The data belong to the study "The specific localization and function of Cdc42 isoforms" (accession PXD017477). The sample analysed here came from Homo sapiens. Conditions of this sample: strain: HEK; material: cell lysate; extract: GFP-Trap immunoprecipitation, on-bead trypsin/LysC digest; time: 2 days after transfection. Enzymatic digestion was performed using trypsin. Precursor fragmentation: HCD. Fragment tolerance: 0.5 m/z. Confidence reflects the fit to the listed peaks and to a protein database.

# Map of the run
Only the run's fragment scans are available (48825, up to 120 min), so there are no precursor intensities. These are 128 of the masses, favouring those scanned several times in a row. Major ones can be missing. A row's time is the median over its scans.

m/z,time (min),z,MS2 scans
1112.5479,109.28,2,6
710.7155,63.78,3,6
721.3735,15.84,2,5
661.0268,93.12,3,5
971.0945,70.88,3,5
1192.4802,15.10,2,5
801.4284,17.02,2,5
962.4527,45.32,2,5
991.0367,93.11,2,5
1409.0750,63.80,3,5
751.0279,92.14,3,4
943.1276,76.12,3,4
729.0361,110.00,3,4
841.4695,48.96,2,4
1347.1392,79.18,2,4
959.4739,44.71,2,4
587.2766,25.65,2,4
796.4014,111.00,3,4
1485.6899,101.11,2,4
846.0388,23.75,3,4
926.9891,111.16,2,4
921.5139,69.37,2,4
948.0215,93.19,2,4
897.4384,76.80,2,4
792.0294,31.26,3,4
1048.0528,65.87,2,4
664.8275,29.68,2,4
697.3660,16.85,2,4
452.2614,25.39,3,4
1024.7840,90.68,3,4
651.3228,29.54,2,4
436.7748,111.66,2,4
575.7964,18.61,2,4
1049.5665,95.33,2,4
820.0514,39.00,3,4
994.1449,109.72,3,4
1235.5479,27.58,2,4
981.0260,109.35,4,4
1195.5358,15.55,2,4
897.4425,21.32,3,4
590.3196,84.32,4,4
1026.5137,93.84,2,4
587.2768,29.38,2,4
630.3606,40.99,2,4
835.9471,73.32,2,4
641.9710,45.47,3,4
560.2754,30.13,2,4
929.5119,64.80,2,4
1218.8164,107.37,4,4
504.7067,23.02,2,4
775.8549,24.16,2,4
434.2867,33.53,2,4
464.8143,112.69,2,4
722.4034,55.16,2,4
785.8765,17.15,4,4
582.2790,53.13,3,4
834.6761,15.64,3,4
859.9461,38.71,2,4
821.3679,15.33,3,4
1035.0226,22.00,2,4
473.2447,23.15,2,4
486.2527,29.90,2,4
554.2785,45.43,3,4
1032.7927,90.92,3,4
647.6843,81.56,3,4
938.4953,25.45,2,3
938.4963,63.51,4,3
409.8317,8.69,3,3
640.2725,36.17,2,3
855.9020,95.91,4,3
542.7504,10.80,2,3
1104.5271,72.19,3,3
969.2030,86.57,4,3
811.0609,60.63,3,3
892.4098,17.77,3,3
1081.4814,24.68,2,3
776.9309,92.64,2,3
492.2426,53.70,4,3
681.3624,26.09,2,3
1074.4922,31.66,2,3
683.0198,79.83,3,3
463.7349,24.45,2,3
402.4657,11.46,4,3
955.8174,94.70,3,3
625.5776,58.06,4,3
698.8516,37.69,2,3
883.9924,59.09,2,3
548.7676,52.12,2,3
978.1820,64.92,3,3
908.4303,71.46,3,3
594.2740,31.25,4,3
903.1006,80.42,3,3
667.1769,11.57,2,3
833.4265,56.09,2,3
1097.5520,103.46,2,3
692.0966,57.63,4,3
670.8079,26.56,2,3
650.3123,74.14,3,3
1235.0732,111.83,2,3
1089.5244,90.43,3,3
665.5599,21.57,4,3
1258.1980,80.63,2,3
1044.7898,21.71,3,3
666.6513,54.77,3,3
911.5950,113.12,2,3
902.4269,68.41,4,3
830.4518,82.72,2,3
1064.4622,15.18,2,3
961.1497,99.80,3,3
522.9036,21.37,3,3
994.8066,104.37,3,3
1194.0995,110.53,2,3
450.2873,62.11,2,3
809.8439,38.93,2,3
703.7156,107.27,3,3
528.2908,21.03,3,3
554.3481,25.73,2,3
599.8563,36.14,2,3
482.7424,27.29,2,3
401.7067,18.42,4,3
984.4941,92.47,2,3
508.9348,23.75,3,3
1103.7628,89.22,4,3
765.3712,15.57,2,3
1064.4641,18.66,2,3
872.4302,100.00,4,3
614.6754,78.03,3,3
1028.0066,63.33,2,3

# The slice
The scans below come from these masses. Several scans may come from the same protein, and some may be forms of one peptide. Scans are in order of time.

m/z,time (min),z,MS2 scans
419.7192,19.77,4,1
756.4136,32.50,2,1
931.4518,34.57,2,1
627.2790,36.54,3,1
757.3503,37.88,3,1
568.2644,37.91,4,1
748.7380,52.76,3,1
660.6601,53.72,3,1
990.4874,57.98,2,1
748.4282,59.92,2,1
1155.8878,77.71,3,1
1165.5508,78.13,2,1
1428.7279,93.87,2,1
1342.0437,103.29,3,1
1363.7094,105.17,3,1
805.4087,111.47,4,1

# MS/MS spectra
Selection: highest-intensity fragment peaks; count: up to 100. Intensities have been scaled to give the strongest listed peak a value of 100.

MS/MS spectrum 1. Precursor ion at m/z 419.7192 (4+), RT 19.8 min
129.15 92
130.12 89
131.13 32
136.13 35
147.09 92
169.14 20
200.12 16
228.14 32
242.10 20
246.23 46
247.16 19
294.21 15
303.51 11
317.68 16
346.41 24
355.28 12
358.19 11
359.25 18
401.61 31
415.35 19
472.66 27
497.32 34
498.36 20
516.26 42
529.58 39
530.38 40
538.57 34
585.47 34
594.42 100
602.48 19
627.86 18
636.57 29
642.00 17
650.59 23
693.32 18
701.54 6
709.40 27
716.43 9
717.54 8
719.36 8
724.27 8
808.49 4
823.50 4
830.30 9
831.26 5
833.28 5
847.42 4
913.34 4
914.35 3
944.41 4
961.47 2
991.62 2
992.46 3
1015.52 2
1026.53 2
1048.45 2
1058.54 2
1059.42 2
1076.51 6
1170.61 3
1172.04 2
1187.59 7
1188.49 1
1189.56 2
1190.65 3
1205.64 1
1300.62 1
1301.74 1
Best hit: LQYFRDHNNEIVK
Confidence: 0.99
Source protein: Ras GTPase-activating-like protein IQGAP2 (IQGAP2, Q13576)
Peak annotations: y1+ = 147.09, y1-H2O+ = 129.15, y2+ = 246.23, imm. Y = 136.13, y2-H2O+ = 228.14, y10++ = 636.57, b10-H2O++ = 650.59, b2+ = 242.10, y5+ = 602.48, prec-H2O++++ = 415.35, y3+ = 359.25, y8-H2O+++ = 317.68, y6+ = 716.43, b6+ = 823.50, b9-H2O+ = 1170.61

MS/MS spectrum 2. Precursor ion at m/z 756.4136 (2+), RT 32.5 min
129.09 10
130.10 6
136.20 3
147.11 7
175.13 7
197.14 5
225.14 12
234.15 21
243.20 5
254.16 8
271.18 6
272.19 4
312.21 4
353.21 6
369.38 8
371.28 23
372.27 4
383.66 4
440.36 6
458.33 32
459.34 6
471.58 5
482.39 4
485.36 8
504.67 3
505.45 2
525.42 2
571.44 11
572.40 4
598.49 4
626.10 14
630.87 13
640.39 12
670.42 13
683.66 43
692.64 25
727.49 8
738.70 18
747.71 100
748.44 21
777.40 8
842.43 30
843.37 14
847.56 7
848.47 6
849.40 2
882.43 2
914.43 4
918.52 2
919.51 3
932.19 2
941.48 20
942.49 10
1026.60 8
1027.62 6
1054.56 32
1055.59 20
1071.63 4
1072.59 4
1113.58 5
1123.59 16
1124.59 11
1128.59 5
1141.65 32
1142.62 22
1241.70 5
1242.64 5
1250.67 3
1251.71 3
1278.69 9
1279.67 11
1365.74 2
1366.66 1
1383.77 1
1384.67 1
Best hit: NRITLEDVISHSK
Confidence: 0.99
Source protein: Ras GTPase-activating-like protein IQGAP2 (IQGAP2, Q13576)
Peak annotations: prec-H2O++ = 747.71, b12++ = 683.66, b10+ = 1141.65, b9+ = 1054.56, y4+ = 458.33, b7+ = 842.43, y3+ = 371.28, b10+ iso1 = 1142.62, y2+ = 234.15, b8+ = 941.48, b9+ iso1 = 1055.59, b10-H2O+ = 1123.59, b7+ iso1 = 843.37, y6+ = 670.42, y5+ or b10++ = 571.44, y1-H2O+ = 129.09, b8+ iso1 = 942.49, b11+ = 1278.69, b6+ = 727.49, a9+ = 1026.60, b4+ = 485.36, b2-NH3+ = 254.16, y1+ = 147.11, b2+ = 271.18, y4+ iso1 = 459.34, y3-H2O+ = 353.21, a2+ = 243.20, y11+ = 1241.70, y10+ = 1128.59, y11+ iso1 = 1242.64, b5+ = 598.49, y8+ = 914.43, y3+ iso1 = 372.27, a11+ = 1250.67, b12+ = 1365.74, b12+ iso1 = 1366.66

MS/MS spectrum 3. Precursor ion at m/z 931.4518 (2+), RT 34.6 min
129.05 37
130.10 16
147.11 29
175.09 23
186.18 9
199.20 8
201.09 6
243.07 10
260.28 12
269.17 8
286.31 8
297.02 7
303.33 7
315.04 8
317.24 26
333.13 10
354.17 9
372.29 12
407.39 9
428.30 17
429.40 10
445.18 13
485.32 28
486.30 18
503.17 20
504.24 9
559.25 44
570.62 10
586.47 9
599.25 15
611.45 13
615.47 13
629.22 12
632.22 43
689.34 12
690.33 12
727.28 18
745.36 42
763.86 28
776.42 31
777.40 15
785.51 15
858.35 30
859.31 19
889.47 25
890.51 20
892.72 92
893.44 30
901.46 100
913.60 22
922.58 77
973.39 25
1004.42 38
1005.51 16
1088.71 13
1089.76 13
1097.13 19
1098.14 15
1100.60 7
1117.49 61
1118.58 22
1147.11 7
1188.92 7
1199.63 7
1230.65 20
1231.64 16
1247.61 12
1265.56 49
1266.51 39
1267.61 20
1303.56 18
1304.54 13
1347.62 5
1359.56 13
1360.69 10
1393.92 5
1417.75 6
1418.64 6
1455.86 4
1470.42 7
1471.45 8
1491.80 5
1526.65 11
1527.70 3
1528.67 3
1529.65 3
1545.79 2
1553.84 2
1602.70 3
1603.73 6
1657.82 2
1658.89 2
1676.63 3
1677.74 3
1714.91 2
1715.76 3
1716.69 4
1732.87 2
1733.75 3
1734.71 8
Best hit: KGGEMEILN(+0.98)NTDNQGIK
Confidence: 0.90
Source protein: Ras GTPase-activating-like protein IQGAP2 (IQGAP2, Q13576)
Peak annotations: prec-H2O++ = 922.58, y10+ = 1117.49, y5+ = 559.25, b6+ = 632.22, b7+ = 745.36, y9+ = 1004.42, y1-H2O+ = 129.05, b8+ = 858.35, y1+ = 147.11, b5-H2O+ = 485.32, y3+ = 317.24, b9+ = 973.39, y8+ = 889.47, y10+ iso1 = 1118.58, y11+ = 1230.65, b5+ = 503.17, b8+ iso1 = 859.31, b7-H2O+ = 727.28, b12+ = 1303.56, y4-NH3+ = 428.30, y9+ iso1 = 1005.51, y11+ iso1 = 1231.64, y4+ or y8++ = 445.18, y12+ = 1359.56, b12+ iso1 = 1304.54, b4+ = 372.29, y2+ = 260.28, y12+ iso1 = 1360.69, b3+ = 243.07, b2+ = 186.18, b4-H2O+ = 354.17, y10-NH3+ = 1100.60, b13+ = 1417.75, b13+ iso1 = 1418.64, y16-NH3+ = 1716.69, b14-NH3+ iso1 = 1529.65, b14-NH3+ = 1528.67, y15+ iso1 = 1677.74, y15+ = 1676.63, b14+ = 1545.79

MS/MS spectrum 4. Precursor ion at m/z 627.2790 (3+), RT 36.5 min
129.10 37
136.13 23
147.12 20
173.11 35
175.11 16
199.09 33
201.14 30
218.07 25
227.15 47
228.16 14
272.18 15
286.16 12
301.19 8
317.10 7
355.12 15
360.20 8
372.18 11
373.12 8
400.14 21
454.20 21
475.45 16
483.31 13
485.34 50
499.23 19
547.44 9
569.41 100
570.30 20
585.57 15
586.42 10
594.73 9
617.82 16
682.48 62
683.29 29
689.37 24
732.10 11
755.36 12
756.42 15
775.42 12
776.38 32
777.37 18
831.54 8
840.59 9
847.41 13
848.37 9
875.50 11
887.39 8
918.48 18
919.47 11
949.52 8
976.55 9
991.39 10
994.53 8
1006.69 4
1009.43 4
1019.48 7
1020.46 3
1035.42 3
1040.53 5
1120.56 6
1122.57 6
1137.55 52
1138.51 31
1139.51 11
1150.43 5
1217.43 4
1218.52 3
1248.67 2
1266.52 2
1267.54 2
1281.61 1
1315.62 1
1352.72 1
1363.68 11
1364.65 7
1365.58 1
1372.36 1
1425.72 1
Best hit: EACNVPEPEEKFNMDK
Confidence: 0.90
Source protein: Ras GTPase-activating-like protein IQGAP2 (IQGAP2, Q13576)
Peak annotations: y9++ = 569.41, y11++ = 682.48, y9+ = 1137.55, b9++ = 485.34, y1-H2O+ = 129.10, a2+ = 173.11, y9+ iso1 = 1138.51, b2+ = 201.14, b4-H2O+ = 400.14, y1+ = 147.12, b5-H2O+ = 499.23, b3-H2O+ = 286.16, b7++ = 372.18, y12++ = 732.10, y11+ = 1363.68, y14++ = 840.59, y14-H2O++ = 831.54, y11+ iso1 = 1364.65, y9-NH3+ = 1120.56, y8+ = 1040.53, y10+ = 1266.52

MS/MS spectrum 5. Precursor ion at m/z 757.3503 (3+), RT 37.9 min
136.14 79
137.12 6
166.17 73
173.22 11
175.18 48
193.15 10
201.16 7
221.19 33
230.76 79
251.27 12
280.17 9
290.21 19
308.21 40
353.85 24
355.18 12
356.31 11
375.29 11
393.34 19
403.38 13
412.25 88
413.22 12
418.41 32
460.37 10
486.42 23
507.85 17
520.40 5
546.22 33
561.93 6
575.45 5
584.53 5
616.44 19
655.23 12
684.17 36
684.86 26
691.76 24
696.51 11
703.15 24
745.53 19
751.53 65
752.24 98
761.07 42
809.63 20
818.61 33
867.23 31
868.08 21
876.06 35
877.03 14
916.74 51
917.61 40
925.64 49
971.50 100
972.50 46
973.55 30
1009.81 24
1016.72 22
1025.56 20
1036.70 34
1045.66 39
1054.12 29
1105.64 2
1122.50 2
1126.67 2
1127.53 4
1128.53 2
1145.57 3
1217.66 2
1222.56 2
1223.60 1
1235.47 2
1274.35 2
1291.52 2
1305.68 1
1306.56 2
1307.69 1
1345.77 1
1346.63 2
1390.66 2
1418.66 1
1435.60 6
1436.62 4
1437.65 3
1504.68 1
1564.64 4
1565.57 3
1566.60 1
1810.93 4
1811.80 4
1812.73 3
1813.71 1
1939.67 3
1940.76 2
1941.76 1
Best hit: YGSIVDDERLSAEEMDERR
Confidence: 0.99
Source protein: Ras GTPase-activating-like protein IQGAP2 (IQGAP2, Q13576)
Peak annotations: y3++ = 230.76, imm. Y = 136.14, y2++ = 166.17, prec-H2O+++ = 751.53, y15++ = 925.64, y1+ = 175.18, y12++ = 761.07, b3+ = 308.21, y17+++ = 684.17, y14++ = 876.06, b2+ = 221.19, y13+++ = 546.22, y13++ = 818.61, y6++ = 418.41, y18++ = 1054.12, y5++ = 353.85, y18+++ = 703.15, y17-H2O++ = 1016.72, y17++ = 1025.56, y13-H2O++ = 809.63, a4+ = 393.34, b3-H2O+ = 290.21, y12+++ = 507.85, b4-H2O+ = 403.38, y16+++ = 655.23, y9+++ = 375.29, y11++ = 696.51, y3+ = 460.37, a2+ = 193.15, a3+ = 280.17, y9++ = 561.93, b13+ = 1435.60, b5+ = 520.40, y4+ = 575.45, y14+++ = 584.53, b14+ = 1564.64, b16+ iso1 = 1811.80, b16+ = 1810.93, b13+ iso1 = 1436.62, b17+ = 1939.67, b14+ iso1 = 1565.57, y9+ = 1122.50, b17+ iso1 = 1940.76, y9-NH3+ = 1105.64

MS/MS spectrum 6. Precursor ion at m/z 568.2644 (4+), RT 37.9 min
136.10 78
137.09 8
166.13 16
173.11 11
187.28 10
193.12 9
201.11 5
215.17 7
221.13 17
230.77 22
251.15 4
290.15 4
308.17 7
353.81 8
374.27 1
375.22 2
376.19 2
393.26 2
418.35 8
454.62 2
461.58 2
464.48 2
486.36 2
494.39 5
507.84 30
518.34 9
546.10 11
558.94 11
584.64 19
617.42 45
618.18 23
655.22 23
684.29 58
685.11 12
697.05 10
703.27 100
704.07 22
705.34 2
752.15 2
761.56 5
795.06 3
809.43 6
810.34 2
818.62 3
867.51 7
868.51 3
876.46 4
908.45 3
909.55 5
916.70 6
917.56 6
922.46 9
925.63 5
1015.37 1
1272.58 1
Same neutral mass as scan 5, at another charge and at about the same time. The peaks in common include scan 5's y12+++, y13++, y13+++, y14+++, y15++, y16+++, y17+++ and y18+++.
Best hit: YGSIVDDERLSAEEMDERR
Confidence: 0.99
Source protein: Ras GTPase-activating-like protein IQGAP2 (IQGAP2, Q13576)
Peak annotations: y18+++ = 703.27, imm. Y = 136.10, y17+++ = 684.29, y15+++ or b6-H2O+ = 617.42, y12+++ = 507.84, y16+++ = 655.22, y3++ = 230.77, y14+++ = 584.64, b2+ = 221.13, y2++ = 166.13, y13+++ = 546.10, b9++ or y8++ = 518.34, a2+ = 193.12, y5++ = 353.81, y6++ = 418.35, b3+ = 308.17, y13-H2O++ = 809.43, y15++ = 925.63, b3-H2O+ = 290.15, y13++ = 818.62

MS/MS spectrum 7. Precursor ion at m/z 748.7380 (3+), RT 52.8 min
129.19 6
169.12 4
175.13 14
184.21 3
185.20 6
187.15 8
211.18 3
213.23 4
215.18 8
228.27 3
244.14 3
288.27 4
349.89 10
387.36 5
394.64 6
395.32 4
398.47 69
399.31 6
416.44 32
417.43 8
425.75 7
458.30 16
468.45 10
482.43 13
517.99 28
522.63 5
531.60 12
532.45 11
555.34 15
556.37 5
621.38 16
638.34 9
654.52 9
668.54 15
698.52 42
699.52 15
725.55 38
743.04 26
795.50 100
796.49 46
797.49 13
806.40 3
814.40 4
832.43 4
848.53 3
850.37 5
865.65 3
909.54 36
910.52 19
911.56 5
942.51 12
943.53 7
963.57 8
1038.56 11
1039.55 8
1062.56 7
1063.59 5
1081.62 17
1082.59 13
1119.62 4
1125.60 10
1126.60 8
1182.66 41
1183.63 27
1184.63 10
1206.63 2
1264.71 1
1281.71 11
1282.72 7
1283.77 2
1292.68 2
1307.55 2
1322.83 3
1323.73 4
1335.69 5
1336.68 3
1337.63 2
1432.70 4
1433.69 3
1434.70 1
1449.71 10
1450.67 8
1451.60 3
Best hit: ARDDYKTLVGSENPPLTVIR
Confidence: 0.99
Source protein: Ras GTPase-activating-like protein IQGAP2 (IQGAP2, Q13576)
Peak annotations: y7+ = 795.50, y7++ = 398.47, y7+ iso1 = 796.49, y6+ = 698.52, y11+ = 1182.66, b13++ = 725.55, y8+ = 909.54, y11+ iso1 = 1183.63, prec-H2O+++ = 743.04, y8+ iso1 = 910.52, b4+ = 458.30, b5+ = 621.38, y6+ iso1 = 699.52, b12++ = 668.54, y1+ = 175.13, b8++ = 482.43, y17-H2O++ = 942.51, y9+ = 1038.56, y12+ = 1281.71, y10+ = 1125.60, y6++ = 349.89, b13+ = 1449.71, y9+ iso1 = 1039.55, b13+ iso1 = 1450.67, y10+ iso1 = 1126.60, b8+ = 963.57, b7++ = 425.75, b9+ = 1062.56, y12+ iso1 = 1282.72, b7+ = 850.37, b12+ = 1335.69, y3+ = 387.36, b9+ iso1 = 1063.59, b10+ = 1119.62, b13-NH3+ = 1432.70, y2+ = 288.27, b7-H2O+ = 832.43, b2+ = 228.27, b12+ iso1 = 1336.68, b2-NH3+ = 211.18, b13-NH3+ iso1 = 1433.69, b11+ = 1206.63

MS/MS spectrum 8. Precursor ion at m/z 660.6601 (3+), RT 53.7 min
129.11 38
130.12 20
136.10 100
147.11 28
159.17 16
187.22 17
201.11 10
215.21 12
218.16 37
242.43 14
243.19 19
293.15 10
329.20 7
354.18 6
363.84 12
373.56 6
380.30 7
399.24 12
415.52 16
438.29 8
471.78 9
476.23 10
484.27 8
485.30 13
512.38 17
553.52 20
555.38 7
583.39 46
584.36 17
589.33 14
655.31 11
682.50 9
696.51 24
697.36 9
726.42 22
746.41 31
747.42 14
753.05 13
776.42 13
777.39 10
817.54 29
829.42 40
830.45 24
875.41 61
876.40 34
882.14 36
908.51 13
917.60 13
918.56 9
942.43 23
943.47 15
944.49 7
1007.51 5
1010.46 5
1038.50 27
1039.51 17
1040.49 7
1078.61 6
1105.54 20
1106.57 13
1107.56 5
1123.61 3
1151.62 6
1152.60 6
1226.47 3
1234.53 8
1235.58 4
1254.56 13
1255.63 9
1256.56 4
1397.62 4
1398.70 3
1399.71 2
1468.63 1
Best hit: RQNIAYEYLCHLEEAK
Confidence: 0.90
Source protein: Ras GTPase-activating-like protein IQGAP2 (IQGAP2, Q13576)
Peak annotations: imm. Y = 136.10, b7+ = 875.41, b5+ = 583.39, y7+ = 829.42, a1+ or y1-H2O+ = 129.11, y2+ = 218.16, b14++ = 882.14, b7+ iso1 = 876.40, b6+ = 746.41, b13++ = 817.54, y1+ = 147.11, b8+ = 1038.50, b11++ = 696.51, y7+ iso1 = 830.45, y8+ = 942.43, y6+ = 726.42, y9++ = 553.52, y9+ = 1105.54, b4+ = 512.38, b5+ iso1 = 584.36, b8+ iso1 = 1039.51, y8+ iso1 = 943.47, y5+ = 589.33, b6+ iso1 = 747.42, b15++ = 917.60, b10+ = 1254.56, b12++ = 753.05, y9+ iso1 = 1106.57, b15-H2O++ = 908.51, b3+ = 399.24, y4+ = 476.23, y2-NH3+ = 201.11, b10+ iso1 = 1255.63, y8++ = 471.78, y10+ = 1234.53, b7++ = 438.29, y3-H2O+ = 329.20, a5+ = 555.38, b9+ = 1151.62, b9+ iso1 = 1152.60, y11+ = 1397.62, y10+ iso1 = 1235.58, a9+ = 1123.61, y11+ iso1 = 1398.70, y12+ = 1468.63

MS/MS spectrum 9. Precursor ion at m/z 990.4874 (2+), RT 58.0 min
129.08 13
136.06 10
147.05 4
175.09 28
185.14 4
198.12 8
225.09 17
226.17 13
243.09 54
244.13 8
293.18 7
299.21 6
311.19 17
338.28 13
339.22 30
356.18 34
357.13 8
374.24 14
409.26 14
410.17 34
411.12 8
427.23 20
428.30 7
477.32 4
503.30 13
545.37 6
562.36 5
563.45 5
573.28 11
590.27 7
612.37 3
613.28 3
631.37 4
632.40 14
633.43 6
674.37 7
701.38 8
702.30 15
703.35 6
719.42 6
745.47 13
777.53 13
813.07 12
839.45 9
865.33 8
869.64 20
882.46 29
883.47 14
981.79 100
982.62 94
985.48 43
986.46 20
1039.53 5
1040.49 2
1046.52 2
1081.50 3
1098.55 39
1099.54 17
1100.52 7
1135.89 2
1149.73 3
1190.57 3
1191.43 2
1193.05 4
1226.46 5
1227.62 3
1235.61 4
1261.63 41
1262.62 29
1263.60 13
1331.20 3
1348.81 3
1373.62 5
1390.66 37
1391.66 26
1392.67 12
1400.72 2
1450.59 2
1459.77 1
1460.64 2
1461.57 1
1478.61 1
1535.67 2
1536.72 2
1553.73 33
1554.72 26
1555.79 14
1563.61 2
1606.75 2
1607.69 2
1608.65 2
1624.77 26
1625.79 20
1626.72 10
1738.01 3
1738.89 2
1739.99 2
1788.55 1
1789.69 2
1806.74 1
Best hit: QNIAYEYLCHLEEAKR
Confidence: 0.90
Source protein: Ras GTPase-activating-like protein IQGAP2 (IQGAP2, Q13576)
Peak annotations: prec-H2O++ = 981.79, b2+ = 243.09, y8+ = 985.48, y10+ = 1261.63, y9+ = 1098.55, y11+ = 1390.66, b3+ = 356.18, b4-NH3+ = 410.17, y12+ = 1553.73, b3-NH3+ = 339.22, y10+ iso1 = 1262.62, y7+ or b7+ = 882.46, y1+ = 175.09, y12+ iso1 = 1554.72, y13+ = 1624.77, y11+ iso1 = 1391.66, y8+ iso1 = 986.46, b4+ = 427.23, y14++ = 869.64, y13+ iso1 = 1625.79, b2-H2O+ = 225.09, y9+ iso1 = 1099.54, b6-NH3+ = 702.30, y3+ = 374.24, y5+ = 632.40, b4-H2O+ = 409.26, y6+ = 745.47, y4+ = 503.30, y12++ = 777.53, b3-H2O+ = 338.28, y13++ = 813.07, b5-NH3+ = 573.28, imm. Y = 136.06, b14++ = 839.45, b6-H2O+ = 701.38, b7-NH3+ = 865.33, b4-NH3+ iso1 = 411.12, b5+ = 590.27, b4+ iso1 = 428.30, b6+ = 719.42, b6-NH3+ iso1 = 703.35, y5+ iso1 = 633.43, y11-NH3+ = 1373.62, a5+ = 562.36, y10++ = 631.37, b10+ = 1235.61, b11+ = 1348.81, y13-NH3+ = 1607.69, y13-NH3+ iso1 = 1608.65, y12-NH3+ = 1536.72, b12-NH3+ = 1460.64, y12-H2O+ = 1535.67, b12-NH3+ iso1 = 1461.57

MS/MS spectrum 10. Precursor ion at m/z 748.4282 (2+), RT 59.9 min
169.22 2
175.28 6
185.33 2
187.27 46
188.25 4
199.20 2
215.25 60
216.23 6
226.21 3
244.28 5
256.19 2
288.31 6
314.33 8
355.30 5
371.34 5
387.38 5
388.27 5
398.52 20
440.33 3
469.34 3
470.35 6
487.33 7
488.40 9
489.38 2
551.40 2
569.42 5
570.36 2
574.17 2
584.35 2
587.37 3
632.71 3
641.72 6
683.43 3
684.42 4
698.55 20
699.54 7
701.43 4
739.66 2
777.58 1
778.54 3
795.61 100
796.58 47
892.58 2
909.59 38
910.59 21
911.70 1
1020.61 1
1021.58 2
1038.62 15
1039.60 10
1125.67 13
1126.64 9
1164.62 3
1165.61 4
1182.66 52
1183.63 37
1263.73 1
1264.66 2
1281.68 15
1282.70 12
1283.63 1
Relative to scan 7, the neutral mass is about 748.35 Da lighter. Recurring here: that scan's y6+, y7+, y7++, y8+, y9+, y10+, y11+ and y12+. Moved by the same mass: that scan's b8+ to 215.25 (b2+ here), b9+ to 314.33 (b3+ here), b10+ to 371.34 (b4+ here), b12+ to 587.37 (b6+ here), b13+ to 701.43 (b7+ here).
Best hit: TLVGSENPPLTVIR
Confidence: 0.99
Source protein: Ras GTPase-activating-like protein IQGAP2 (IQGAP2, Q13576)
Peak annotations: y7+ = 795.61, b2+ = 215.25, y11+ = 1182.66, y7+ iso1 = 796.58, a2+ = 187.27, y8+ = 909.59, y11+ iso1 = 1183.63, y8+ iso1 = 910.59, y7++ = 398.52, y6+ = 698.55, y12+ = 1281.68, y9+ = 1038.62, y10+ = 1125.67, y12+ iso1 = 1282.70, y9+ iso1 = 1039.60, y4+ = 488.40, y10+ iso1 = 1126.64, b3+ = 314.33, y6+ iso1 = 699.54, y1+ = 175.28, y4-H2O+ = 470.35, y2+ = 288.31, b4+ = 371.34, y3+ = 387.38, b6-H2O+ = 569.42, y11-NH3+ = 1165.61, b7-NH3+ = 684.42, b7+ = 701.43, b7-H2O+ = 683.43, b5-H2O+ = 440.33, y11-H2O+ = 1164.62, y7-NH3+ = 778.54, b6+ = 587.37, prec-H2O++ = 739.66, y4+ iso1 = 489.38, y8-NH3+ = 892.58, y7-H2O+ = 777.58

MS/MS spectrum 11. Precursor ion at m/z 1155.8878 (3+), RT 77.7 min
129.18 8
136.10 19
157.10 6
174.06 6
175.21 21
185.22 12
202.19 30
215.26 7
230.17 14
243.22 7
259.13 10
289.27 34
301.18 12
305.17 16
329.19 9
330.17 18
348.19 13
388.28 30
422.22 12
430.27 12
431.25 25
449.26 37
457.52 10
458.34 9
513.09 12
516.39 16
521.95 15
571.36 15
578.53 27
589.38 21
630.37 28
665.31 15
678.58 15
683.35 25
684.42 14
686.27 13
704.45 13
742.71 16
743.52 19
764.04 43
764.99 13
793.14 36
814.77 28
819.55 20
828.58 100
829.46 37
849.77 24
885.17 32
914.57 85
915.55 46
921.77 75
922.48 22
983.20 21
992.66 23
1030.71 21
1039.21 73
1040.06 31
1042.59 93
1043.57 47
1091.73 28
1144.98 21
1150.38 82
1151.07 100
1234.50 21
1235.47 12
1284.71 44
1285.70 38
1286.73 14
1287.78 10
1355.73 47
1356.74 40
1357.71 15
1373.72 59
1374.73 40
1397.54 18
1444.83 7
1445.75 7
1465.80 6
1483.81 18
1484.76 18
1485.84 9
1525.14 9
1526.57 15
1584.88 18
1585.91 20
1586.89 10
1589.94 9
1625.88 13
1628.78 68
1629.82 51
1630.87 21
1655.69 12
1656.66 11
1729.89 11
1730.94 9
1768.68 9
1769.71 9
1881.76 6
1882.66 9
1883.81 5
Best hit: NSCISEEERDAYEELLTQAEIQGNINKVNR
Confidence: 0.90
Source protein: Ras GTPase-activating-like protein IQGAP2 (IQGAP2, Q13576)
Peak annotations: b14++ = 828.58, y9+ = 1042.59, y8+ = 914.57, y12+ = 1355.73, y9+ iso1 = 1043.57, y8+ iso1 = 915.55, y11+ = 1284.71, b13++ = 764.04, y12+ iso1 = 1356.74, y11+ iso1 = 1285.70, y14++ = 793.14, y2+ = 289.27, b15++ = 885.17, y3+ = 388.28, b2+ = 202.19, b19++ = 1091.73, y5+ = 630.37, y10++ = 578.53, y15++ = 849.77, b17-H2O++ = 983.20, b11+ = 1234.50, y1+ = 175.21, y14+ iso1 = 1585.91, imm. Y = 136.10, y6+ = 743.52, b12+ = 1397.54, y14+ = 1584.88, y13+ = 1483.81, y13+ iso1 = 1484.76, y13++ = 742.71, b3+ = 305.17, y4+ = 516.39, b13+ = 1526.57, y12++ = 678.58, y9++ = 521.95, b11+ iso1 = 1235.47, b14+ = 1655.69, b14+ iso1 = 1656.66, b15+ = 1768.68, b15+ iso1 = 1769.71, y26++ = 1525.14, y13-H2O+ = 1465.80, y1-H2O+ = 157.10, a2+ = 174.06, b16+ = 1881.76

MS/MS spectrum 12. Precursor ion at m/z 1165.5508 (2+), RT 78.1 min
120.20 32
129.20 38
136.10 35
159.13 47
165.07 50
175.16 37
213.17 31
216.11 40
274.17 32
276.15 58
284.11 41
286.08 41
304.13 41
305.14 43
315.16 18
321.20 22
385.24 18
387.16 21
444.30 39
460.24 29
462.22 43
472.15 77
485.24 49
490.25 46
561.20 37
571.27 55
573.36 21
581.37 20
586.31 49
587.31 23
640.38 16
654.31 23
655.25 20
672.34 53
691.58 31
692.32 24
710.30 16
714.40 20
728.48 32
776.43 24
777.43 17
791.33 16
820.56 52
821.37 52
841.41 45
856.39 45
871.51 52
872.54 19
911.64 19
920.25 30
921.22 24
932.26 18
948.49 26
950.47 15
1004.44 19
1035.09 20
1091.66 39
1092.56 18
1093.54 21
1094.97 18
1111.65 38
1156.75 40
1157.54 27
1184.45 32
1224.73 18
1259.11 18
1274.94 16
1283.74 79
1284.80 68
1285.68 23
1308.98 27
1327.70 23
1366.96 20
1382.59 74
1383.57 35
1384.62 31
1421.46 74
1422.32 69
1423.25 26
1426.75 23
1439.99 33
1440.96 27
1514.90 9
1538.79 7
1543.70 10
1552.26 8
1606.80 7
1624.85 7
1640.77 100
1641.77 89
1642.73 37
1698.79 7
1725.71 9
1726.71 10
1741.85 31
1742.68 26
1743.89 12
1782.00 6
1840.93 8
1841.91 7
Best hit: ESSWVTPESCLYKESWLTGK
Confidence: 0.90
Source protein: Ras GTPase-activating-like protein IQGAP2 (IQGAP2, Q13576)
Peak annotations: y14+ = 1640.77, y14+ iso1 = 1641.77, b4-H2O+ = 472.15, b12+ = 1382.59, a3+ = 276.15, b5-H2O+ = 571.27, b6-H2O+ = 672.34, y15++ = 871.51, y7+ or b14++ = 820.56, imm. W = 159.13, b4+ = 490.25, a4+ = 462.22, y3+ = 305.14, b3-H2O+ = 286.08, b3+ = 304.13, prec-H2O++ = 1156.75, y9+ = 1111.65, y1-H2O+ = 129.20, imm. Y = 136.10, b12+ iso1 = 1383.57, y6+ = 691.58, y15+ = 1741.85, y8+ = 948.49, y15+ iso1 = 1742.68, y11+ = 1327.70, y9-H2O+ = 1093.54, y10+ = 1224.73, b15+ = 1726.71, y13+ = 1543.70, y16+ = 1840.93, y16+ iso1 = 1841.91, a15+ = 1698.79

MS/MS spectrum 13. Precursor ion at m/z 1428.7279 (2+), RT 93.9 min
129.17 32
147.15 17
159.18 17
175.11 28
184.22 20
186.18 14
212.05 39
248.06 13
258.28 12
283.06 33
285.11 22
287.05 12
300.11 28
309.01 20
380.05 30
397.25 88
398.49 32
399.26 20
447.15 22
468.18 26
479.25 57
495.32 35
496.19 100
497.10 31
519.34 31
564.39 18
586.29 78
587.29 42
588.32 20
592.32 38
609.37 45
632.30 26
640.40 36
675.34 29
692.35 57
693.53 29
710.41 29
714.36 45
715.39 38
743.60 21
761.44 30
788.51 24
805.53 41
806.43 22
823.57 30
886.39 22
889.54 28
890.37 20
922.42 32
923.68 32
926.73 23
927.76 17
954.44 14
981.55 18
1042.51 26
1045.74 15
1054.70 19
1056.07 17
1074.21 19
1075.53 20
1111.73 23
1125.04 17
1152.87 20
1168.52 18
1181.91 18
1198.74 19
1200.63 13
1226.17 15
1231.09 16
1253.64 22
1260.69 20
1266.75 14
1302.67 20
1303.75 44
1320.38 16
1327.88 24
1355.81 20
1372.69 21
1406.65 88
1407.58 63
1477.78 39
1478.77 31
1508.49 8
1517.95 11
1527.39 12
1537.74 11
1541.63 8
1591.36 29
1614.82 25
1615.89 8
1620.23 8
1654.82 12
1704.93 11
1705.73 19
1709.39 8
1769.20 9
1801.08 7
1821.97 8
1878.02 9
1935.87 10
Best hit: NPNAVLTLVDDNLAPEYQKELWDAK
Confidence: 0.99
Source protein: Ras GTPase-activating-like protein IQGAP2 (IQGAP2, Q13576)
Peak annotations: b5+ = 496.19, y11+ = 1406.65, b4+ = 397.25, y11+ iso1 = 1407.58, b7-H2O+ = 692.35, b5-NH3+ = 479.25, b6+ = 609.37, b8-H2O+ = 805.53, b2+ = 212.05, y12+ = 1477.78, b6-NH3+ = 592.32, y1-H2O+ = 129.17, b9+ = 922.42, y12+ iso1 = 1478.77, b5+ iso1 = 497.10, y4+ = 519.34, b4-NH3+ = 380.05, y6+ = 761.44, b8+ = 823.57, b7+ = 710.41, b7-H2O+ iso1 = 693.53, y7+ = 889.54, y5+ = 632.30, a5+ = 468.18, a2+ = 184.22, y7+ iso1 = 890.37, b24++ = 1355.81, b3-NH3+ = 309.01, y18++ = 1074.21, imm. W = 159.18, y1+ = 147.15, y14+ = 1704.93, b17-H2O+ = 1821.97

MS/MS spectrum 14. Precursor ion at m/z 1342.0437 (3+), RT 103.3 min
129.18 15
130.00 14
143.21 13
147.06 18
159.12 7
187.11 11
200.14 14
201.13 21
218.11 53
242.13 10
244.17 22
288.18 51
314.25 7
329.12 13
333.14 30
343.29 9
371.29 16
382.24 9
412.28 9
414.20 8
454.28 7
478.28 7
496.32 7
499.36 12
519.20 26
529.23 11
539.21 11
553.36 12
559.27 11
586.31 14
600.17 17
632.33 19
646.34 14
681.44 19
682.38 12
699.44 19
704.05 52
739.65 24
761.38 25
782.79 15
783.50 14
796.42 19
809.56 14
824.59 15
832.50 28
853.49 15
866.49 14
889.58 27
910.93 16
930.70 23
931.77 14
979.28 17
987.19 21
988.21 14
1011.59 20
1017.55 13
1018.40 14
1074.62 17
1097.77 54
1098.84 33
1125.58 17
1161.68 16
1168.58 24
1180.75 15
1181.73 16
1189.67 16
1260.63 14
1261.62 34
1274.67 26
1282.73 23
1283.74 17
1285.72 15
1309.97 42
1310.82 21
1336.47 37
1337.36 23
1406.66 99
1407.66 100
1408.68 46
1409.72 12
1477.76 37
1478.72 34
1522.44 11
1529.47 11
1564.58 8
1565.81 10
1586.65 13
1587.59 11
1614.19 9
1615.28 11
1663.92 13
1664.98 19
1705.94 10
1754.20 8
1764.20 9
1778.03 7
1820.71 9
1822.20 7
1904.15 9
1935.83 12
Compared with scan 13, this peptide measures about 1167.67 Da heavier. Shared peaks include scan 13's y1+, y4+, y5+, y6+, y11+ and y12+. Moved by the same mass: scan 13's b5+ to 1663.92 (b16+ here).
Best hit: GIAEQTVVTLRNPNAVLTLVDDNLAPEYQKELWDAK
Confidence: 0.99
Source protein: Ras GTPase-activating-like protein IQGAP2 (IQGAP2, Q13576)
Peak annotations: y11+ iso1 = 1407.66, y11+ = 1406.66, y2+ = 218.11, y11++ = 704.05, b25++ = 1309.97, y12+ = 1477.76, y12+ iso1 = 1478.72, y33+++ = 1261.62, y3+ = 333.14, b16++ = 832.50, y4+ = 519.20, b24++ = 1274.67, y6+ = 761.38, b11+ = 1168.58, y12++ = 739.65, b18-H2O++ = 930.70, b12+ = 1282.73, b19-H2O++ = 987.19, y2-NH3+ = 201.13, b7+ = 699.44, y5+ = 632.33, b7-H2O+ or b13-H2O++ = 681.44, y1+ = 147.06, b6+ = 600.17, b12+ iso1 = 1283.74, b4+ = 371.29, y1-H2O+ = 129.18, y2-H2O+ = 200.14, y8+ = 1017.55, b16+ = 1663.92, b5+ = 499.36, b3+ = 242.13, b34++ = 1904.15, y28++ = 1614.19, imm. W = 159.12

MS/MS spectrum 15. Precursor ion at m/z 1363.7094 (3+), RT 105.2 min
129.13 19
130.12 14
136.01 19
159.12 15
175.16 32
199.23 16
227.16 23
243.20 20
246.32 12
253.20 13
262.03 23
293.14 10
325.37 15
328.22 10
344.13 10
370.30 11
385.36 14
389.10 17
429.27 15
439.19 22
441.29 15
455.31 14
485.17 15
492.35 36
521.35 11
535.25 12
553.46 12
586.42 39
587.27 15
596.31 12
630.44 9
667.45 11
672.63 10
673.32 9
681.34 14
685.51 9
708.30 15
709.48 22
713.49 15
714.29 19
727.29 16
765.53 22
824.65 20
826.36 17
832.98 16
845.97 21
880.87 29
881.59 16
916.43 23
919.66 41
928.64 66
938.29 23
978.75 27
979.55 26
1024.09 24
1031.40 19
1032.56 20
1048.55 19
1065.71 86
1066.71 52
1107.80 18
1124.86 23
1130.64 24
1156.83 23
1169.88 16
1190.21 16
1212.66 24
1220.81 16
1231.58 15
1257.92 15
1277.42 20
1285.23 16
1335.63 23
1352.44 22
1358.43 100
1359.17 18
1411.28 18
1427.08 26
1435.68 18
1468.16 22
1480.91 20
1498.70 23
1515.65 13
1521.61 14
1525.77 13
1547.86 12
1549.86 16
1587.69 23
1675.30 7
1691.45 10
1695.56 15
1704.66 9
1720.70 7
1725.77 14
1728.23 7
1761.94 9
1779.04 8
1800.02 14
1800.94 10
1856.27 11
Best hit: LIIDVIRNQPGNTLTEILETPATAQQEVDHATDMVSR
Confidence: 0.99
Source protein: Ras GTPase-activating-like protein IQGAP2 (IQGAP2, Q13576)
Peak annotations: b9+ = 1065.71, y17++ = 928.64, b9+ iso1 = 1066.71, y25+++ or b8-H2O+ = 919.66, y4+ = 492.35, y1+ = 175.16, y10+ = 1130.64, y8+ = 916.43, b29++ = 1587.69, y2+ = 262.03, y13-NH3+ = 1498.70, y21++ = 1156.83, b2+ = 227.16, y9+ = 1031.40, y26++ = 1435.68, a2+ = 199.23, y6+ = 708.30, b4+ = 455.31, y13+ = 1515.65, b14+ = 1547.86, b6+ or b12++ = 667.45, y3-NH3+ = 344.13, b31++ = 1691.45, y11++ = 630.44

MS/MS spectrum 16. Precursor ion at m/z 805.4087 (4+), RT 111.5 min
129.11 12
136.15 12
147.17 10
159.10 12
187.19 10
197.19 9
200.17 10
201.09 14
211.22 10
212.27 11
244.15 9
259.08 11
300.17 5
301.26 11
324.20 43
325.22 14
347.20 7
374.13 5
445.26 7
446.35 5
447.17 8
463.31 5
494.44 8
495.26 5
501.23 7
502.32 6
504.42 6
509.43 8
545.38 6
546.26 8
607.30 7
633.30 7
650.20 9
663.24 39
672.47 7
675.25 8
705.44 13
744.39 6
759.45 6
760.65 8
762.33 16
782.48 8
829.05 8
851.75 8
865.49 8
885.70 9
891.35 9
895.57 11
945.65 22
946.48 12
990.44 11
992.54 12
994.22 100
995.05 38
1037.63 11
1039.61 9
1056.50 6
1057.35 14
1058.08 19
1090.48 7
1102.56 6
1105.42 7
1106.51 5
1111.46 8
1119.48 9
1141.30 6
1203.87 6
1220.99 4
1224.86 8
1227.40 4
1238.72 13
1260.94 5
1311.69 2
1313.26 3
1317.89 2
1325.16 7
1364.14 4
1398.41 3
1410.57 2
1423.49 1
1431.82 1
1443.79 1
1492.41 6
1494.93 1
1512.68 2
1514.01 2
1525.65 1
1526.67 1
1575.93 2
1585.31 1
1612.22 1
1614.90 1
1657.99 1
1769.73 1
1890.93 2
Best hit: WMEVCLVEELPPTTELEEGLRNGVYLAK
Confidence: 0.90
Source protein: Ras GTPase-activating-like protein IQGAP2 (IQGAP2, Q13576)
Peak annotations: y18++ = 994.22, y18+++ = 663.24, y17++ = 945.65, b6+ = 762.33, y2-NH3+ = 201.09, y1-H2O+ = 129.11, imm. W = 159.10, imm. Y = 136.15, b8+ = 990.44, y1+ = 147.17, y2-H2O+ = 200.17, y6+ = 650.20, b9+ = 1119.48, b3+ = 447.17, b4+ = 546.26, y4+ = 494.44, y10+ = 1090.48, y6-NH3+ = 633.30, b6-H2O+ = 744.39, b26-H2O++ = 1492.41, b2-H2O+ = 300.17, b11-H2O+ = 1311.69

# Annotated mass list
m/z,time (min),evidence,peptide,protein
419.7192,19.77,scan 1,LQYFRDHNNEIVK,IQGAP2
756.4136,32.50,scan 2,NRITLEDVISHSK,IQGAP2
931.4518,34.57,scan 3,KGGEMEILN(+0.98)NTDNQGIK,IQGAP2
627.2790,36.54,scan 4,EACNVPEPEEKFNMDK,IQGAP2
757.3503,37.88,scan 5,YGSIVDDERLSAEEMDERR,IQGAP2
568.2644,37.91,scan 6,YGSIVDDERLSAEEMDERR,IQGAP2
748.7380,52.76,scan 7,ARDDYKTLVGSENPPLTVIR,IQGAP2
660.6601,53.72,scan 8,RQNIAYEYLCHLEEAK,IQGAP2
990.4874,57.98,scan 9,QNIAYEYLCHLEEAKR,IQGAP2
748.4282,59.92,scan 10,TLVGSENPPLTVIR,IQGAP2
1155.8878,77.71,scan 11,NSCISEEERDAYEELLTQAEIQGNINKVNR,IQGAP2
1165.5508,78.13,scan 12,ESSWVTPESCLYKESWLTGK,IQGAP2
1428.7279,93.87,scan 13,NPNAVLTLVDDNLAPEYQKELWDAK,IQGAP2
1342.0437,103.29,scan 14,GIAEQTVVTLRNPNAVLTLVDDNLAPEYQKELWDAK,IQGAP2
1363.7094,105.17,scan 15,LIIDVIRNQPGNTLTEILETPATAQQEVDHATDMVSR,IQGAP2
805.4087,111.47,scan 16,WMEVCLVEELPPTTELEEGLRNGVYLAK,IQGAP2

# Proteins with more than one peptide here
- Scans 1, 2, 3, 4, 5, 6, 7, 8, 9, 10, 11, 12, 13, 14, 15 and 16: 15 peptides of Ras GTPase-activating-like protein IQGAP2 (IQGAP2, Q13576). These scans cover residues 14-77, 228-263, 274-303, 619-638, 744-756, 766-785, 838-850, 856-872, 1181-1196 and 1306-1342 of its 1575 residues.